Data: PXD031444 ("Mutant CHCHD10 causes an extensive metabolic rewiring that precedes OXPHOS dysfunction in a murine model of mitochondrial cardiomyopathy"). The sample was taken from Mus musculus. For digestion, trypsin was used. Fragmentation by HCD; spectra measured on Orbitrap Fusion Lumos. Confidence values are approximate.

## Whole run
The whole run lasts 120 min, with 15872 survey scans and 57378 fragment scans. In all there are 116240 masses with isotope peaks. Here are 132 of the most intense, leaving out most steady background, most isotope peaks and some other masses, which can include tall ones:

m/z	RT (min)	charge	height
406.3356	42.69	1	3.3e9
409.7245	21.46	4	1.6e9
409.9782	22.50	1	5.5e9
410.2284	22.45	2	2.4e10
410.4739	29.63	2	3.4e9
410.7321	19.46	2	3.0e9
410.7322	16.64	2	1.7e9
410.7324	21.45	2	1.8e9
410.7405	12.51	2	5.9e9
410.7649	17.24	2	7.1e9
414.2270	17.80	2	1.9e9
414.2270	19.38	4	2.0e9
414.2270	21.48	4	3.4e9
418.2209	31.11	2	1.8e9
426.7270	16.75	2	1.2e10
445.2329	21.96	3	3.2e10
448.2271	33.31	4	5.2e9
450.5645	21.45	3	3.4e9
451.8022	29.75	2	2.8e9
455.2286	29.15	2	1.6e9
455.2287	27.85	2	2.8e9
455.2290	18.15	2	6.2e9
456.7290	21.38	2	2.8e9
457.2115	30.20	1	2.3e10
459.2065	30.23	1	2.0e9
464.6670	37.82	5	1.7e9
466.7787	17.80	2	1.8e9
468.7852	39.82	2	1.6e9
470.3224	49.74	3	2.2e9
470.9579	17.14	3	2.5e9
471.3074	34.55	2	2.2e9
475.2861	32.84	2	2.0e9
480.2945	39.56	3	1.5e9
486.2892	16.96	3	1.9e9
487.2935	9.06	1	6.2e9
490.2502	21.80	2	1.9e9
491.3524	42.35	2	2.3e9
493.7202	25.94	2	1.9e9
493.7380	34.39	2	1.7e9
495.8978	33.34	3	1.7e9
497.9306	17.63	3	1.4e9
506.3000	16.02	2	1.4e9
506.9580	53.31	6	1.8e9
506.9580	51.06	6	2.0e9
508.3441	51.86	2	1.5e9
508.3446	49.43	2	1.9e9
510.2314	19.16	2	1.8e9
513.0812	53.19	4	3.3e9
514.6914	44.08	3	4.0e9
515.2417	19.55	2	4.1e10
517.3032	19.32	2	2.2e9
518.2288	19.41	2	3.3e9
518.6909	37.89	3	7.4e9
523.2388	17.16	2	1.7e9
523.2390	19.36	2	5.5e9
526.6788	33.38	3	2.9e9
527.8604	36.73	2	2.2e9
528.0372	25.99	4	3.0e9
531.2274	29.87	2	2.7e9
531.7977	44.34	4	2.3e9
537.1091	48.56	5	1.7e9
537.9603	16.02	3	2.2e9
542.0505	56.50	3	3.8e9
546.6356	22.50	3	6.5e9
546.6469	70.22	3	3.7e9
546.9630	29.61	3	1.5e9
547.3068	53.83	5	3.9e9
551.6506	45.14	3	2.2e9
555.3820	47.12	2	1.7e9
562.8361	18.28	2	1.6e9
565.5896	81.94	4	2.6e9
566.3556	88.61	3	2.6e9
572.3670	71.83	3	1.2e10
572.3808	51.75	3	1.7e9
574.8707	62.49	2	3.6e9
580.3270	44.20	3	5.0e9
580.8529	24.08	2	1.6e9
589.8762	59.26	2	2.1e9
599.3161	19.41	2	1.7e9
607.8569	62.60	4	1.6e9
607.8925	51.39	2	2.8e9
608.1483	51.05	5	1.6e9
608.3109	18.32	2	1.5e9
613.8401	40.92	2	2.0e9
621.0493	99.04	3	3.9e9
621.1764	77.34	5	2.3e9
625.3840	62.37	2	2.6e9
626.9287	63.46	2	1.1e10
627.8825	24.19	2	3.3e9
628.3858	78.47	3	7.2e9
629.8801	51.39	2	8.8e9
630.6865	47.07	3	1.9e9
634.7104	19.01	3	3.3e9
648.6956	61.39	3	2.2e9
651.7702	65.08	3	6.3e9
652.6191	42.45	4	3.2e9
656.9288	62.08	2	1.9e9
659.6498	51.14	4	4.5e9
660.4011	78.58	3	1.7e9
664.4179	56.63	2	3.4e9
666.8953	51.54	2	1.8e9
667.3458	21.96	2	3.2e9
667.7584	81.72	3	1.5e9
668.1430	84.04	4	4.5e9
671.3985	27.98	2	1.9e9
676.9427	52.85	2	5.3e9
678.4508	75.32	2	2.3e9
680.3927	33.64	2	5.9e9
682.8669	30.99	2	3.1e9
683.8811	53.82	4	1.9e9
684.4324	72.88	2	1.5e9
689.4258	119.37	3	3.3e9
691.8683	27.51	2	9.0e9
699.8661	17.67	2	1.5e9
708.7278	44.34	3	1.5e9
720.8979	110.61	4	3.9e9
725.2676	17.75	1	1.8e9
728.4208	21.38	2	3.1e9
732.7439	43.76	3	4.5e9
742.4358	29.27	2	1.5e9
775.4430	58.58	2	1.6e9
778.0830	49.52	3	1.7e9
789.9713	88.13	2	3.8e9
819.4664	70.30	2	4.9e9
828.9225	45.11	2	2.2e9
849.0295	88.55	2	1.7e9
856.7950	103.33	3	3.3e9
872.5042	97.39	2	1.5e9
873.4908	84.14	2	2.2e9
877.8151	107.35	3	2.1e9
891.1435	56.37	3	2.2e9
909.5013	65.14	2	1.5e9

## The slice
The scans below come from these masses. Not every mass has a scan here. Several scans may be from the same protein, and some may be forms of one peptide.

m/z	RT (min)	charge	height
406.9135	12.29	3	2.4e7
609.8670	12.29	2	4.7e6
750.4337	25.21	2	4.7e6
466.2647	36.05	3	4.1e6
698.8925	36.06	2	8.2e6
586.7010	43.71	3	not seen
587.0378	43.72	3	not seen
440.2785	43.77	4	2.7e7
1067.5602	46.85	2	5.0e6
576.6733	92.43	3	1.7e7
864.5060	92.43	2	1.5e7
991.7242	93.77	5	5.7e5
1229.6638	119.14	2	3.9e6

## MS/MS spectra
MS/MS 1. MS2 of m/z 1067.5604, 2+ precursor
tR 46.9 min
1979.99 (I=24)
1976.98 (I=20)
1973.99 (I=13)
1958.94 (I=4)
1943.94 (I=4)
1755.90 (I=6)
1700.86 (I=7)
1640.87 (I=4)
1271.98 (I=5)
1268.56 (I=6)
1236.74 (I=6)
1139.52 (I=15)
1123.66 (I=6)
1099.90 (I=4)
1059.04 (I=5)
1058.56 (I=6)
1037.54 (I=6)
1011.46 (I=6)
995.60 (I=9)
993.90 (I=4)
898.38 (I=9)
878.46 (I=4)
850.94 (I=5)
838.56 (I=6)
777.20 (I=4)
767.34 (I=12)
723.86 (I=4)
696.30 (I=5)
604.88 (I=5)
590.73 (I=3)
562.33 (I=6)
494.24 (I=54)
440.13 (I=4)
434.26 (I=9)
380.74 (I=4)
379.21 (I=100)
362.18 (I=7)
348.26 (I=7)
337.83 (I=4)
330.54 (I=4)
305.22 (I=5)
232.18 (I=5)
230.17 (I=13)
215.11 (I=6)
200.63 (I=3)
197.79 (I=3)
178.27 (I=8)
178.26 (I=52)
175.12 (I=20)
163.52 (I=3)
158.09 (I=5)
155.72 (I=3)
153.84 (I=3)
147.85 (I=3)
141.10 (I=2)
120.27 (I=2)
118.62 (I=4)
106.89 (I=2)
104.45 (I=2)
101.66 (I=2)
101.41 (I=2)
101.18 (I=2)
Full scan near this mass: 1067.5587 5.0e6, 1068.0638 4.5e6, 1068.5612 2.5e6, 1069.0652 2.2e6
Call: [TMTpro]-EK[TMTpro]EQLMASDDFGR (prob. 0.99)
Fragment matches: y1 (175.12) | y3 (379.21) | y4 (494.24) | y6 (696.30) | y7 (767.34) | y8 (898.38) | y9 (1011.46) | y10 (1139.52) | y11 (1268.56) | y12 (1700.86) | y12^2 (850.94) | b1 (434.26) | b3 (995.60) | b4 (1123.66) | b5 (1236.74) | b9 (1640.87) | b10 (1755.90) | b10^2 (878.46) | y1-NH3 (158.09) | y2-NH3 (215.11) | y3-NH3 (362.18) | a2 (838.56) | precursor-H2O^2 (1058.56) | precursor-NH3^2 (1059.04) | intact tag (305.22)

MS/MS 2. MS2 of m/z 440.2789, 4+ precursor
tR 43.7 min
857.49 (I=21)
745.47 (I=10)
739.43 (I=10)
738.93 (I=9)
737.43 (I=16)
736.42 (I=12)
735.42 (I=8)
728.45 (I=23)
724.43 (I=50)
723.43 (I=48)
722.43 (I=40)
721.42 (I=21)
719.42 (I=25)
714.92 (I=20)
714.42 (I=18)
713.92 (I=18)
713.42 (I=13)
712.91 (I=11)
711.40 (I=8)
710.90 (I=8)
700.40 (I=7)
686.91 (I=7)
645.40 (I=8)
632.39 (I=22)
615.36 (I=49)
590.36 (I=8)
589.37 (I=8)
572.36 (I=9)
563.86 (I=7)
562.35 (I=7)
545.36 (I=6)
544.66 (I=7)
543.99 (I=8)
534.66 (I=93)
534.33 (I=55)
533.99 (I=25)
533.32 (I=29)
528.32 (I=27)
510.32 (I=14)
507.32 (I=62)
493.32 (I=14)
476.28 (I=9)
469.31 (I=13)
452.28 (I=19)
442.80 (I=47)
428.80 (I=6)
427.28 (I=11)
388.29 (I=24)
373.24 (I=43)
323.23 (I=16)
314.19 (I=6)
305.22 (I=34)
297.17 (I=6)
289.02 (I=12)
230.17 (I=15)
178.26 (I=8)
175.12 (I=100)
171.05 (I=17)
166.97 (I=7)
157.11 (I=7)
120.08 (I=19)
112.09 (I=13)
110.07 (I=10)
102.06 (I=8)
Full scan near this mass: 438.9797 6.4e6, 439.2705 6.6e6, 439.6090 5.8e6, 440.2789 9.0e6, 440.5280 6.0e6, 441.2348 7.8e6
Call: [TMTpro]-FK[TMTpro]ELSTLRR (prob. 0.99)
Fragment matches: y1 (175.12) | y4 (545.36) | y5 (632.39) | y6 (745.47) | y6^2 (373.24) | b1 (452.28) | b2^2 (442.80) | b3^2 (507.32) | b4^2 (563.86) | y1-H2O (157.11) | y2-NH3 (314.19) | y3-NH3 (427.28) | y4-NH3 (528.32) | y5-NH3 (615.36) | y6-NH3 (728.45) | y7-NH3 (857.49) | y8-NH3^2 (645.40) | imm(E) (102.06) | imm(R-NH3) (112.09) | imm(F) (120.08) | intact tag (305.22)

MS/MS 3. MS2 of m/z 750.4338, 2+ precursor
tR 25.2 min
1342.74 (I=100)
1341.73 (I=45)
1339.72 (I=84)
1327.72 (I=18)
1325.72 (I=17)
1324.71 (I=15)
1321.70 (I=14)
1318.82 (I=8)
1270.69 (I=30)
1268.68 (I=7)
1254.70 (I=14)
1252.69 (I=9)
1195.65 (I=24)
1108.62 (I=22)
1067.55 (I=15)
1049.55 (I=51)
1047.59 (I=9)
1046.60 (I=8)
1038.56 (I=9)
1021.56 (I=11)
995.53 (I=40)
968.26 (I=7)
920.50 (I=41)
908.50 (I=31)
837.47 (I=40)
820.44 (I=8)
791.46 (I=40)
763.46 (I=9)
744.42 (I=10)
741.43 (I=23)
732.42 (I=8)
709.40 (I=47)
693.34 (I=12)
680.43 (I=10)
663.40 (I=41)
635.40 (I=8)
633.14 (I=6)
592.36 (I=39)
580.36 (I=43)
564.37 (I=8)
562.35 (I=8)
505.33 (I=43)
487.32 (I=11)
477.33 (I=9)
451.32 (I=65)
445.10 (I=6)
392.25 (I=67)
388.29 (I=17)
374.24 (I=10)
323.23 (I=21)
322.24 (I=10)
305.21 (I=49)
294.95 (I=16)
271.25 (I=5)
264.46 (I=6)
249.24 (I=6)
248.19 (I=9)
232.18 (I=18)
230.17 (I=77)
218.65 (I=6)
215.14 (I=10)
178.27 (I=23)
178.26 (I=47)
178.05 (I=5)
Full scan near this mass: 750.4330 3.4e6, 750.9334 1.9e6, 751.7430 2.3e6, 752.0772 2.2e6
Call: [TMTpro]-SLSAQEEK[TMTpro] (prob. 0.99)
Fragment matches: y1 (451.32) | y2 (580.36) | y3 (709.40) | y4 (837.47) | y5 (908.50) | y6 (995.53) | y7 (1108.62) | b1 (392.25) | b2 (505.33) | b3 (592.36) | b4 (663.40) | b5 (791.46) | b6 (920.50) | b7 (1049.55) | y2-H2O (562.35) | y4-NH3 (820.44) | b2-H2O (487.32) | a2 (477.33) | a3 (564.37) | a4 (635.40) | a5 (763.46) | a7 (1021.56) | precursor-H2O^2 (741.43) | intact tag (305.21)

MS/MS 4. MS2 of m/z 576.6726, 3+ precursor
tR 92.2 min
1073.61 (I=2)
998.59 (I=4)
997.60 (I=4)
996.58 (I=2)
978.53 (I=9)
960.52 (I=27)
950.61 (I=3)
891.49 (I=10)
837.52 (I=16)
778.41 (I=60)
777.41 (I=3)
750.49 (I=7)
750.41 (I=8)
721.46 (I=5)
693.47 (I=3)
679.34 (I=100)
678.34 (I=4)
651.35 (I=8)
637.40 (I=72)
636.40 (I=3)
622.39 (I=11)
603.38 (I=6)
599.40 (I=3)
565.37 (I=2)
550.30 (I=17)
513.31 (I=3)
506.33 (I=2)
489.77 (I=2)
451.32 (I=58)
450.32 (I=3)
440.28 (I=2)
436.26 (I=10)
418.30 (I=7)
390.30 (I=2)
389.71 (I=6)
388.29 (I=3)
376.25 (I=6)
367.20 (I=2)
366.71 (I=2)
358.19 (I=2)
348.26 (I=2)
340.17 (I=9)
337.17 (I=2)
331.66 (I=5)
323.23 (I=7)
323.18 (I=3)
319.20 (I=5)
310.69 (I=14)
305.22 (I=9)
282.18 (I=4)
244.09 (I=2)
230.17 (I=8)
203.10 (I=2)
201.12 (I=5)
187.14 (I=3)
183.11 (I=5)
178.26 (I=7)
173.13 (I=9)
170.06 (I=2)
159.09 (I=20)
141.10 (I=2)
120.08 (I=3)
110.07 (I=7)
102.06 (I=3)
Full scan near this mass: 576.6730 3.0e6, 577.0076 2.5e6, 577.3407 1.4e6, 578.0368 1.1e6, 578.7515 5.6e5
Call: [TMTpro]-MNEVISLWK[TMTpro] (prob. 0.99)
Fragment matches: y1 (451.32) | y2 (637.40) | y2^2 (319.20) | y3 (750.49) | y4 (837.52) | y5 (950.61) | b1 (436.26) | b2 (550.30) | b3 (679.34) | b4 (778.41) | b5 (891.49) | b6 (978.53) | y2-NH3^2 (310.69) | b6-H2O (960.52) | b7-H2O (1073.61) | a3 (651.35) | a4 (750.41) | int(IS-CO) (173.13) | int(IS-H2O) (183.11) | int(IS) (201.12) | int(NE) (244.09) | imm(E) (102.06) | imm(W) (159.09) | intact tag (305.22)

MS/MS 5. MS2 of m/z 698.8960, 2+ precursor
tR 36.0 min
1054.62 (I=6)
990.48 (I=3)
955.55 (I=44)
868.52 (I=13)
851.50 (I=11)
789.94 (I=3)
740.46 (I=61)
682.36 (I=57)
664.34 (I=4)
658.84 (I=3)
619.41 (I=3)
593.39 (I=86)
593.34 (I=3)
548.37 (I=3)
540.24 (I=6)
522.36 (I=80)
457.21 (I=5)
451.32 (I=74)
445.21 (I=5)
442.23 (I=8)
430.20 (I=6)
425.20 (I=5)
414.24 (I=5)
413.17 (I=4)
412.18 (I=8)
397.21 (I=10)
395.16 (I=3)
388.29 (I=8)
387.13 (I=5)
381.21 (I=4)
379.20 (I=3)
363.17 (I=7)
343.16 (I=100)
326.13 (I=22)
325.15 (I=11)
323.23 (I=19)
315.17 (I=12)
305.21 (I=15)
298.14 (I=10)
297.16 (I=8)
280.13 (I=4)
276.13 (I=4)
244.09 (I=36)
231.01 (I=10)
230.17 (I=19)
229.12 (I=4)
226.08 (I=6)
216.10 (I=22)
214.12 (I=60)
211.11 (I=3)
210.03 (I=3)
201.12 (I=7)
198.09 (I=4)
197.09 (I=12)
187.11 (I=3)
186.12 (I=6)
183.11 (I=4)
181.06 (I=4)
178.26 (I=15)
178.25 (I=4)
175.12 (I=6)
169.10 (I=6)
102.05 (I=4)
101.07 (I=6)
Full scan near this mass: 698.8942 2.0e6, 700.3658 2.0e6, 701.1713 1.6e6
Call: VNEVSQFAAK[TMTpro] (prob. 0.99)
Fragment matches: y1 (451.32) | y2 (522.36) | y3 (593.39) | y4 (740.46) | y5 (868.52) | y6 (955.55) | y7 (1054.62) | b2 (214.12) | b3 (343.16) | b4 (442.23) | y5-NH3 (851.50) | b2-NH3 (197.09) | b3-H2O (325.15) | b3-NH3 (326.13) | b4-NH3 (425.20) | a2 (186.12) | a3 (315.17) | a4 (414.24) | int(VS-H2O) (169.10) | int(VS) (187.11) | int(SQ-H2O) (198.09) | int(EV-CO) (201.12) | int(EV-H2O) (211.11) | int(SQ) (216.10) | int(NE-H2O) (226.08) | int(EV) (229.12) | int(NE) (244.09) | int(QF) (276.13) | int(SQF) (363.17) | int(NEVS) (430.20) | imm(Q) (101.07) | imm(E) (102.05) | intact tag (305.21)

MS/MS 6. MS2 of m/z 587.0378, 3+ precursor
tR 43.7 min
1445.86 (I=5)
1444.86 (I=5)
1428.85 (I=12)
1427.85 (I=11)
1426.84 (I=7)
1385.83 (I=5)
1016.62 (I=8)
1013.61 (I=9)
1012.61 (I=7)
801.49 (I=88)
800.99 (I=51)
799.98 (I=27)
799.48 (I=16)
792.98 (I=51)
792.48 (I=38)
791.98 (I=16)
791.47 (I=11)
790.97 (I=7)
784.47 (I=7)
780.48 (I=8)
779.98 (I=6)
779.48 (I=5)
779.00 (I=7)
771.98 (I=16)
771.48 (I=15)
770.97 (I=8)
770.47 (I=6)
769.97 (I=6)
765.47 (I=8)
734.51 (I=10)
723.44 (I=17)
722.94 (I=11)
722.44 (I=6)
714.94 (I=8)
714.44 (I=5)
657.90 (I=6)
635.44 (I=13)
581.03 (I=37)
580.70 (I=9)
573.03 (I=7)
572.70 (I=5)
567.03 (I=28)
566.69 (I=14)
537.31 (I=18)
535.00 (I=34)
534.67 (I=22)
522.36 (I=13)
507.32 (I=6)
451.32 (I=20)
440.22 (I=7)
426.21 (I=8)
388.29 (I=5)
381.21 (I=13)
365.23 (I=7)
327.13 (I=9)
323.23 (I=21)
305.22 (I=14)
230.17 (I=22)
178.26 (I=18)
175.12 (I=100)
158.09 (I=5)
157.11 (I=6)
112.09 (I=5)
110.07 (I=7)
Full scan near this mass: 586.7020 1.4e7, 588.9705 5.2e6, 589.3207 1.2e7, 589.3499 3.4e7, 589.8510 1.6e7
Call: [TMTpro]-FK[TMTpro]ELSTLRR isolated at M+1 (prob. 0.85)
Fragment matches: y1 (175.12) | b3 (1013.61) | b3^2 (507.32) | b6^2 (657.90) | b7 (1427.85) | b7^2 (714.44) | b8^2 (792.48) | y1-H2O (157.11) | y1-NH3 (158.09) | precursor-H2O^3 (580.70) | precursor-NH3^3 (581.03) | imm(R-NH3) (112.09) | b7^2 M+1 (714.94) | b8^2 M+1 (792.98) | b7 M+1 (1428.85)

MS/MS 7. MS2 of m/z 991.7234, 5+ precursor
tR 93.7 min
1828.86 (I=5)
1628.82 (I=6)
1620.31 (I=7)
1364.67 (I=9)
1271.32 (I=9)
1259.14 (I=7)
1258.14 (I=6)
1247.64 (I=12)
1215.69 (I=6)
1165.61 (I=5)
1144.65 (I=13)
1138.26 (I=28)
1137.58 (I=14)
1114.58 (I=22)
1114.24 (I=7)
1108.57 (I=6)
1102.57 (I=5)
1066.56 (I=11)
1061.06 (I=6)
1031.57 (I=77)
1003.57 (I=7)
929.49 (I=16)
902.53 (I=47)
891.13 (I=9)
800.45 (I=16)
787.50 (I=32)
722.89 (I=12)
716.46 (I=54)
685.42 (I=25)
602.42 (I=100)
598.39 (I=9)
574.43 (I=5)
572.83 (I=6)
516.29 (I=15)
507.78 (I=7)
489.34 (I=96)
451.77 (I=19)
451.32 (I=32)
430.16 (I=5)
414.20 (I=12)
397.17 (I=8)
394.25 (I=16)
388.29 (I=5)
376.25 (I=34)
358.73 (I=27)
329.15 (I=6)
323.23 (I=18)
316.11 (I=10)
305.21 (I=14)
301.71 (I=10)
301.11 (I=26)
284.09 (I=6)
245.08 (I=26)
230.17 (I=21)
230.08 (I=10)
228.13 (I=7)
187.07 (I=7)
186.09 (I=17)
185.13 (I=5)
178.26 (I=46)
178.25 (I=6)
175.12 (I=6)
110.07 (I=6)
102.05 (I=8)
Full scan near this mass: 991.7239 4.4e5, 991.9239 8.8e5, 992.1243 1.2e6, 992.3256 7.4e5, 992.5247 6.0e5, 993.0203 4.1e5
Call: [TMTpro]-ALINADELANDVAGAEALLDRHQEHK[TMTpro]GEIDAHEDSFK[TMTpro] (prob. 0.99)
Fragment matches: y1 (451.32) | y2 (598.39) | y3 (685.42) | y4 (800.45) | y5 (929.49) | y6 (1066.56) | y7 (1137.58) | y13^2 (1061.06) | y16^2 (1258.14) | y17^3 (891.13) | b1 (376.25) | b2 (489.34) | b3 (602.42) | b4 (716.46) | b5 (787.50) | b6 (902.53) | b7 (1031.57) | b8 (1144.65) | b9 (1215.69) | a3 (574.43) | a7 (1003.57) | int(LA) (185.13) | int(NA) (186.09) | int(AD) (187.07) | int(IN) (228.13) | int(ND) (230.08) | int(DE) (245.08) | int(NAD) (301.11) | int(ADE) (316.11) | int(NDV) (329.15) | int(INAD) (414.20) | int(NADE) (430.16) | imm(E) (102.05) | imm(H) (110.07) | intact tag (305.21)

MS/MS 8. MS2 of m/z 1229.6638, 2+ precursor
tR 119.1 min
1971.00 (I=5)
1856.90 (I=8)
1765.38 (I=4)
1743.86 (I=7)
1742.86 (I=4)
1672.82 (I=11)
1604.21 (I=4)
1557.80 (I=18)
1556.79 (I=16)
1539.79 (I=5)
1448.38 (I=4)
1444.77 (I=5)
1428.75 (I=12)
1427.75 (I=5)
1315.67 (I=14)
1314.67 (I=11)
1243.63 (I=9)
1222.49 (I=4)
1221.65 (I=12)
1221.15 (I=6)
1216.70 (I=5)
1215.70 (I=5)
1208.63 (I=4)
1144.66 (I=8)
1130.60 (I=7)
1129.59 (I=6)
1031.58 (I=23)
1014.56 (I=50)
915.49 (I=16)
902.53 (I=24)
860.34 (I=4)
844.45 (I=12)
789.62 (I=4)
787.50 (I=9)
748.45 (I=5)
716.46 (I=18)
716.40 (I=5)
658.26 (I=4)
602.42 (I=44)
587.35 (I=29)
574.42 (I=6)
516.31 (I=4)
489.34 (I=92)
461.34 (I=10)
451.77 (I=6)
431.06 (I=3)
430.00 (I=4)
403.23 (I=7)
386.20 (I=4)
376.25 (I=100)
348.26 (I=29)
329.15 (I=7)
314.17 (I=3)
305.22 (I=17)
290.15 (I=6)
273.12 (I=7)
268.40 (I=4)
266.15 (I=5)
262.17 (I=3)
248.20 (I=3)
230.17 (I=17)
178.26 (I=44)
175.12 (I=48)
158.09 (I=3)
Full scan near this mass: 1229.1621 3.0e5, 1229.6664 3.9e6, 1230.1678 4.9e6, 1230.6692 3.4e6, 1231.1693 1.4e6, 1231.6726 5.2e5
Compared with scan 7, the neutral mass is about 2496.27 Da lighter. Recurring here: scan 7's b2, b3, b4, b5, b6, b7, b8 and b9.
Call: [TMTpro]-ALINADELANDVAGAEALLDR (prob. 0.99)
Fragment matches: y1 (175.12) | y2 (290.15) | y3 (403.23) | y4 (516.31) | y5 (587.35) | y6 (716.40) | y8 (844.45) | y9 (915.49) | y10 (1014.56) | y11 (1129.59) | y12 (1243.63) | y13 (1314.67) | y14 (1427.75) | y15 (1556.79) | y17 (1742.86) | y18 (1856.90) | b1 (376.25) | b2 (489.34) | b3 (602.42) | b4 (716.46) | b5 (787.50) | b6 (902.53) | b7 (1031.58) | b8 (1144.66) | b9 (1215.70) | b11 (1444.77) | y1-NH3 (158.09) | y2-NH3 (273.12) | y3-NH3 (386.20) | a1 (348.26) | a2 (461.34) | a3 (574.42) | precursor-NH3^2 (1221.15) | int(ELA) (314.17) | int(NDV) (329.15) | intact tag (305.22) | y11 M+1 (1130.60) | b9 M+1 (1216.70) | precursor-NH3^2 M+1 (1221.65) | y13 M+1 (1315.67) | y15 M+1 (1557.80) | y17 M+1 (1743.86)

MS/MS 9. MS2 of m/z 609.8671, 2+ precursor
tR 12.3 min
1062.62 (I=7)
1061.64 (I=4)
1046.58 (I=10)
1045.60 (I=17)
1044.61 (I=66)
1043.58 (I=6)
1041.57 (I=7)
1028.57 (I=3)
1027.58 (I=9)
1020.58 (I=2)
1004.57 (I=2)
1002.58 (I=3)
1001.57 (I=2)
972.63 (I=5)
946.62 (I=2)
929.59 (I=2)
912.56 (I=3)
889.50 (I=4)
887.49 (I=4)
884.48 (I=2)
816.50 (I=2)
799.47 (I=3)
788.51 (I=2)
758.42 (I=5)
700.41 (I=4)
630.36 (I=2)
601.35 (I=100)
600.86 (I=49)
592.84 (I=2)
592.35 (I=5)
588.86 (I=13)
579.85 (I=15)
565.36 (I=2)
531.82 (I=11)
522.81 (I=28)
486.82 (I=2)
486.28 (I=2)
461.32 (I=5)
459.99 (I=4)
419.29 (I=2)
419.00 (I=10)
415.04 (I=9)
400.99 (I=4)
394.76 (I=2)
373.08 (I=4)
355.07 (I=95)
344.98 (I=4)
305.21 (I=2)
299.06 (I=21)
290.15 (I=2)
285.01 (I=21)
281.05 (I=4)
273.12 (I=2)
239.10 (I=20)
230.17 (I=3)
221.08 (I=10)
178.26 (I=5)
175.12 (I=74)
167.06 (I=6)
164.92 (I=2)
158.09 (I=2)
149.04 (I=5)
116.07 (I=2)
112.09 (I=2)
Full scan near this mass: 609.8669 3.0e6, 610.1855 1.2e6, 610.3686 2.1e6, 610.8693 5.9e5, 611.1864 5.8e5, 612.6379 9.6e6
Call: [TMTpro]-RQQVLDR (prob. 0.95)
Fragment matches: y1 (175.12) | y2 (290.15) | y5 (630.36) | y6 (758.42) | b1 (461.32) | b4 (816.50) | b5 (929.59) | b6 (1044.61) | b6^2 (522.81) | y1-NH3 (158.09) | y2-NH3 (273.12) | b3-NH3 (700.41) | b4-NH3 (799.47) | b5-NH3 (912.56) | b6-NH3 (1027.58) | a4 (788.51) | precursor-H2O^2 (600.86) | precursor-NH3^2 (601.35) | imm(R-NH3) (112.09) | intact tag (305.21)

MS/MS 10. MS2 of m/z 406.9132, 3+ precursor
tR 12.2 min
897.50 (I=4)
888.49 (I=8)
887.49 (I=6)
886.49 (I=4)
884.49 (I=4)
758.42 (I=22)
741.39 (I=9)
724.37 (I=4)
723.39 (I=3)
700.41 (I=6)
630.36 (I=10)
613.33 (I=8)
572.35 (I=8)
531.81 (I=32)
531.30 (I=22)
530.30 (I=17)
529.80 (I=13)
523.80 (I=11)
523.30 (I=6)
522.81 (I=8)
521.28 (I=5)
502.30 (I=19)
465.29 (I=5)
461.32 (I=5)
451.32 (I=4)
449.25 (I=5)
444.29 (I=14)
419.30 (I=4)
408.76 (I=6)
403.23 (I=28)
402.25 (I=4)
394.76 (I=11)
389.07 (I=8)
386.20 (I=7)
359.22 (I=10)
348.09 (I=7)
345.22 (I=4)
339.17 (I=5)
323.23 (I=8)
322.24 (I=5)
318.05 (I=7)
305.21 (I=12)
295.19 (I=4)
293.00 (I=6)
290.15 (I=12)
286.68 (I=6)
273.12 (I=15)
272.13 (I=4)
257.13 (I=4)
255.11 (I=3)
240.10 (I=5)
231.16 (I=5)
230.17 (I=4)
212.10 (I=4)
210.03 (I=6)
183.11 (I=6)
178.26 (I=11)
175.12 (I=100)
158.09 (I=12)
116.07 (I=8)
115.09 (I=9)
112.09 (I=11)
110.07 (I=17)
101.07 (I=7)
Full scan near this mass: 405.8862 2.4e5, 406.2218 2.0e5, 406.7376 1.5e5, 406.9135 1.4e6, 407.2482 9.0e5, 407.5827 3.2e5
Same neutral mass as scan 9, in a different charge state and at about the same time. The peaks in common include that scan's b1, b6^2, y1, y2, y5 and y6.
Call: [TMTpro]-RQQVLDR (prob. 0.99)
Fragment matches: y1 (175.12) | y2 (290.15) | y3 (403.23) | y4 (502.30) | y5 (630.36) | y6 (758.42) | b1 (461.32) | b1^2 (231.16) | b2^2 (295.19) | b3^2 (359.22) | b4^2 (408.76) | b5^2 (465.29) | b6^2 (522.81) | y1-NH3 (158.09) | y2-NH3 (273.12) | y3-NH3 (386.20) | y5-NH3 (613.33) | y6-NH3 (741.39) | b2-NH3 (572.35) | b2-NH3^2 (286.68) | b3-NH3 (700.41) | int(QQ) (257.13) | imm(Q) (101.07) | imm(R-NH3) (112.09) | intact tag (305.21)

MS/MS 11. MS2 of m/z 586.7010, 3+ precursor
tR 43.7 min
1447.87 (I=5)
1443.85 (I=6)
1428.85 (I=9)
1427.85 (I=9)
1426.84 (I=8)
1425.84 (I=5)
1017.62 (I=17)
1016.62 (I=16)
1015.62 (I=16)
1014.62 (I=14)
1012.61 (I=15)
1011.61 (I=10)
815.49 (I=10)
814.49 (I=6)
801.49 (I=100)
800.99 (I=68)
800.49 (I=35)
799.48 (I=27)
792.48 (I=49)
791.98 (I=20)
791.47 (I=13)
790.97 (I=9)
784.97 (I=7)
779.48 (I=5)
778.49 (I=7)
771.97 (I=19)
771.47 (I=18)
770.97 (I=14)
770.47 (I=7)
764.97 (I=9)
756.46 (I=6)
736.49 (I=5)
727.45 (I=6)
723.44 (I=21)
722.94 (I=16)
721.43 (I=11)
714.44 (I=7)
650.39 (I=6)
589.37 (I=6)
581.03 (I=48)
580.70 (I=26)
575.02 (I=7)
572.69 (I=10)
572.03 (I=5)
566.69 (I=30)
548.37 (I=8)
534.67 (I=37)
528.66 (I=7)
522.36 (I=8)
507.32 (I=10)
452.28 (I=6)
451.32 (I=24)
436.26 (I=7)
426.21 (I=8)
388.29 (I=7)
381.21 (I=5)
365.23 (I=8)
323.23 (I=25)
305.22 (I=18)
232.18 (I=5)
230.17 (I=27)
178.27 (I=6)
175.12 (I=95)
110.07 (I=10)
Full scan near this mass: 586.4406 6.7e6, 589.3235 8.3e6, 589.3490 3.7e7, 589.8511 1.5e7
Same neutral mass as scan 2, in a different charge state and at about the same time. The peaks in common include that scan's b1, b3^2 and y1.
Call: [TMTpro]-FK[TMTpro]ELSTLRR (prob. 0.95)
Fragment matches: y1 (175.12) | b1 (452.28) | b3^2 (507.32) | b7 (1427.85) | b7^2 (714.44) | b8^2 (792.48) | y6-H2O (727.45) | precursor-H2O^3 (580.70) | precursor-NH3^3 (581.03) | intact tag (305.22) | b7 M+1 (1428.85)

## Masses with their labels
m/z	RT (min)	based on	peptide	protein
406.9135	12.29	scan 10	[TMTpro]-RQQVLDR	Sptan1
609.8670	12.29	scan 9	[TMTpro]-RQQVLDR	Sptan1
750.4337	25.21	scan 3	[TMTpro]-SLSAQEEK[TMTpro]	Sptan1
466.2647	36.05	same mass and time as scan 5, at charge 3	VNEVSQFAAK[TMTpro]	Sptan1
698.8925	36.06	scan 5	VNEVSQFAAK[TMTpro]	Sptan1
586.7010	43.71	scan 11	[TMTpro]-FK[TMTpro]ELSTLRR	Sptan1
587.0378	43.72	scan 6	[TMTpro]-FK[TMTpro]ELSTLRR isolated at M+1	Sptan1
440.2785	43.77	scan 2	[TMTpro]-FK[TMTpro]ELSTLRR	Sptan1
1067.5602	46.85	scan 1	[TMTpro]-EK[TMTpro]EQLMASDDFGR	Sptan1
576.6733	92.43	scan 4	[TMTpro]-MNEVISLWK[TMTpro]	Sptan1
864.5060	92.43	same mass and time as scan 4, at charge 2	[TMTpro]-MNEVISLWK[TMTpro]	Sptan1
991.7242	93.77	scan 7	[TMTpro]-ALINADELANDVAGAEALLDRHQEHK[TMTpro]GEIDAHEDSFK[TMTpro]	Sptan1
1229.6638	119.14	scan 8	[TMTpro]-ALINADELANDVAGAEALLDR	Sptan1

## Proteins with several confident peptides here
- Scans 1, 2, 3, 4, 5, 6, 7, 8, 9, 10 and 11: 8 peptides of Spectrin alpha chain, non-erythrocytic 1 (Sptan1, P16546). These scans cover residues 19-25, 29-37, 205-214, 273-285, 382-418, 515-522 and 653-661 of its 2472 residues.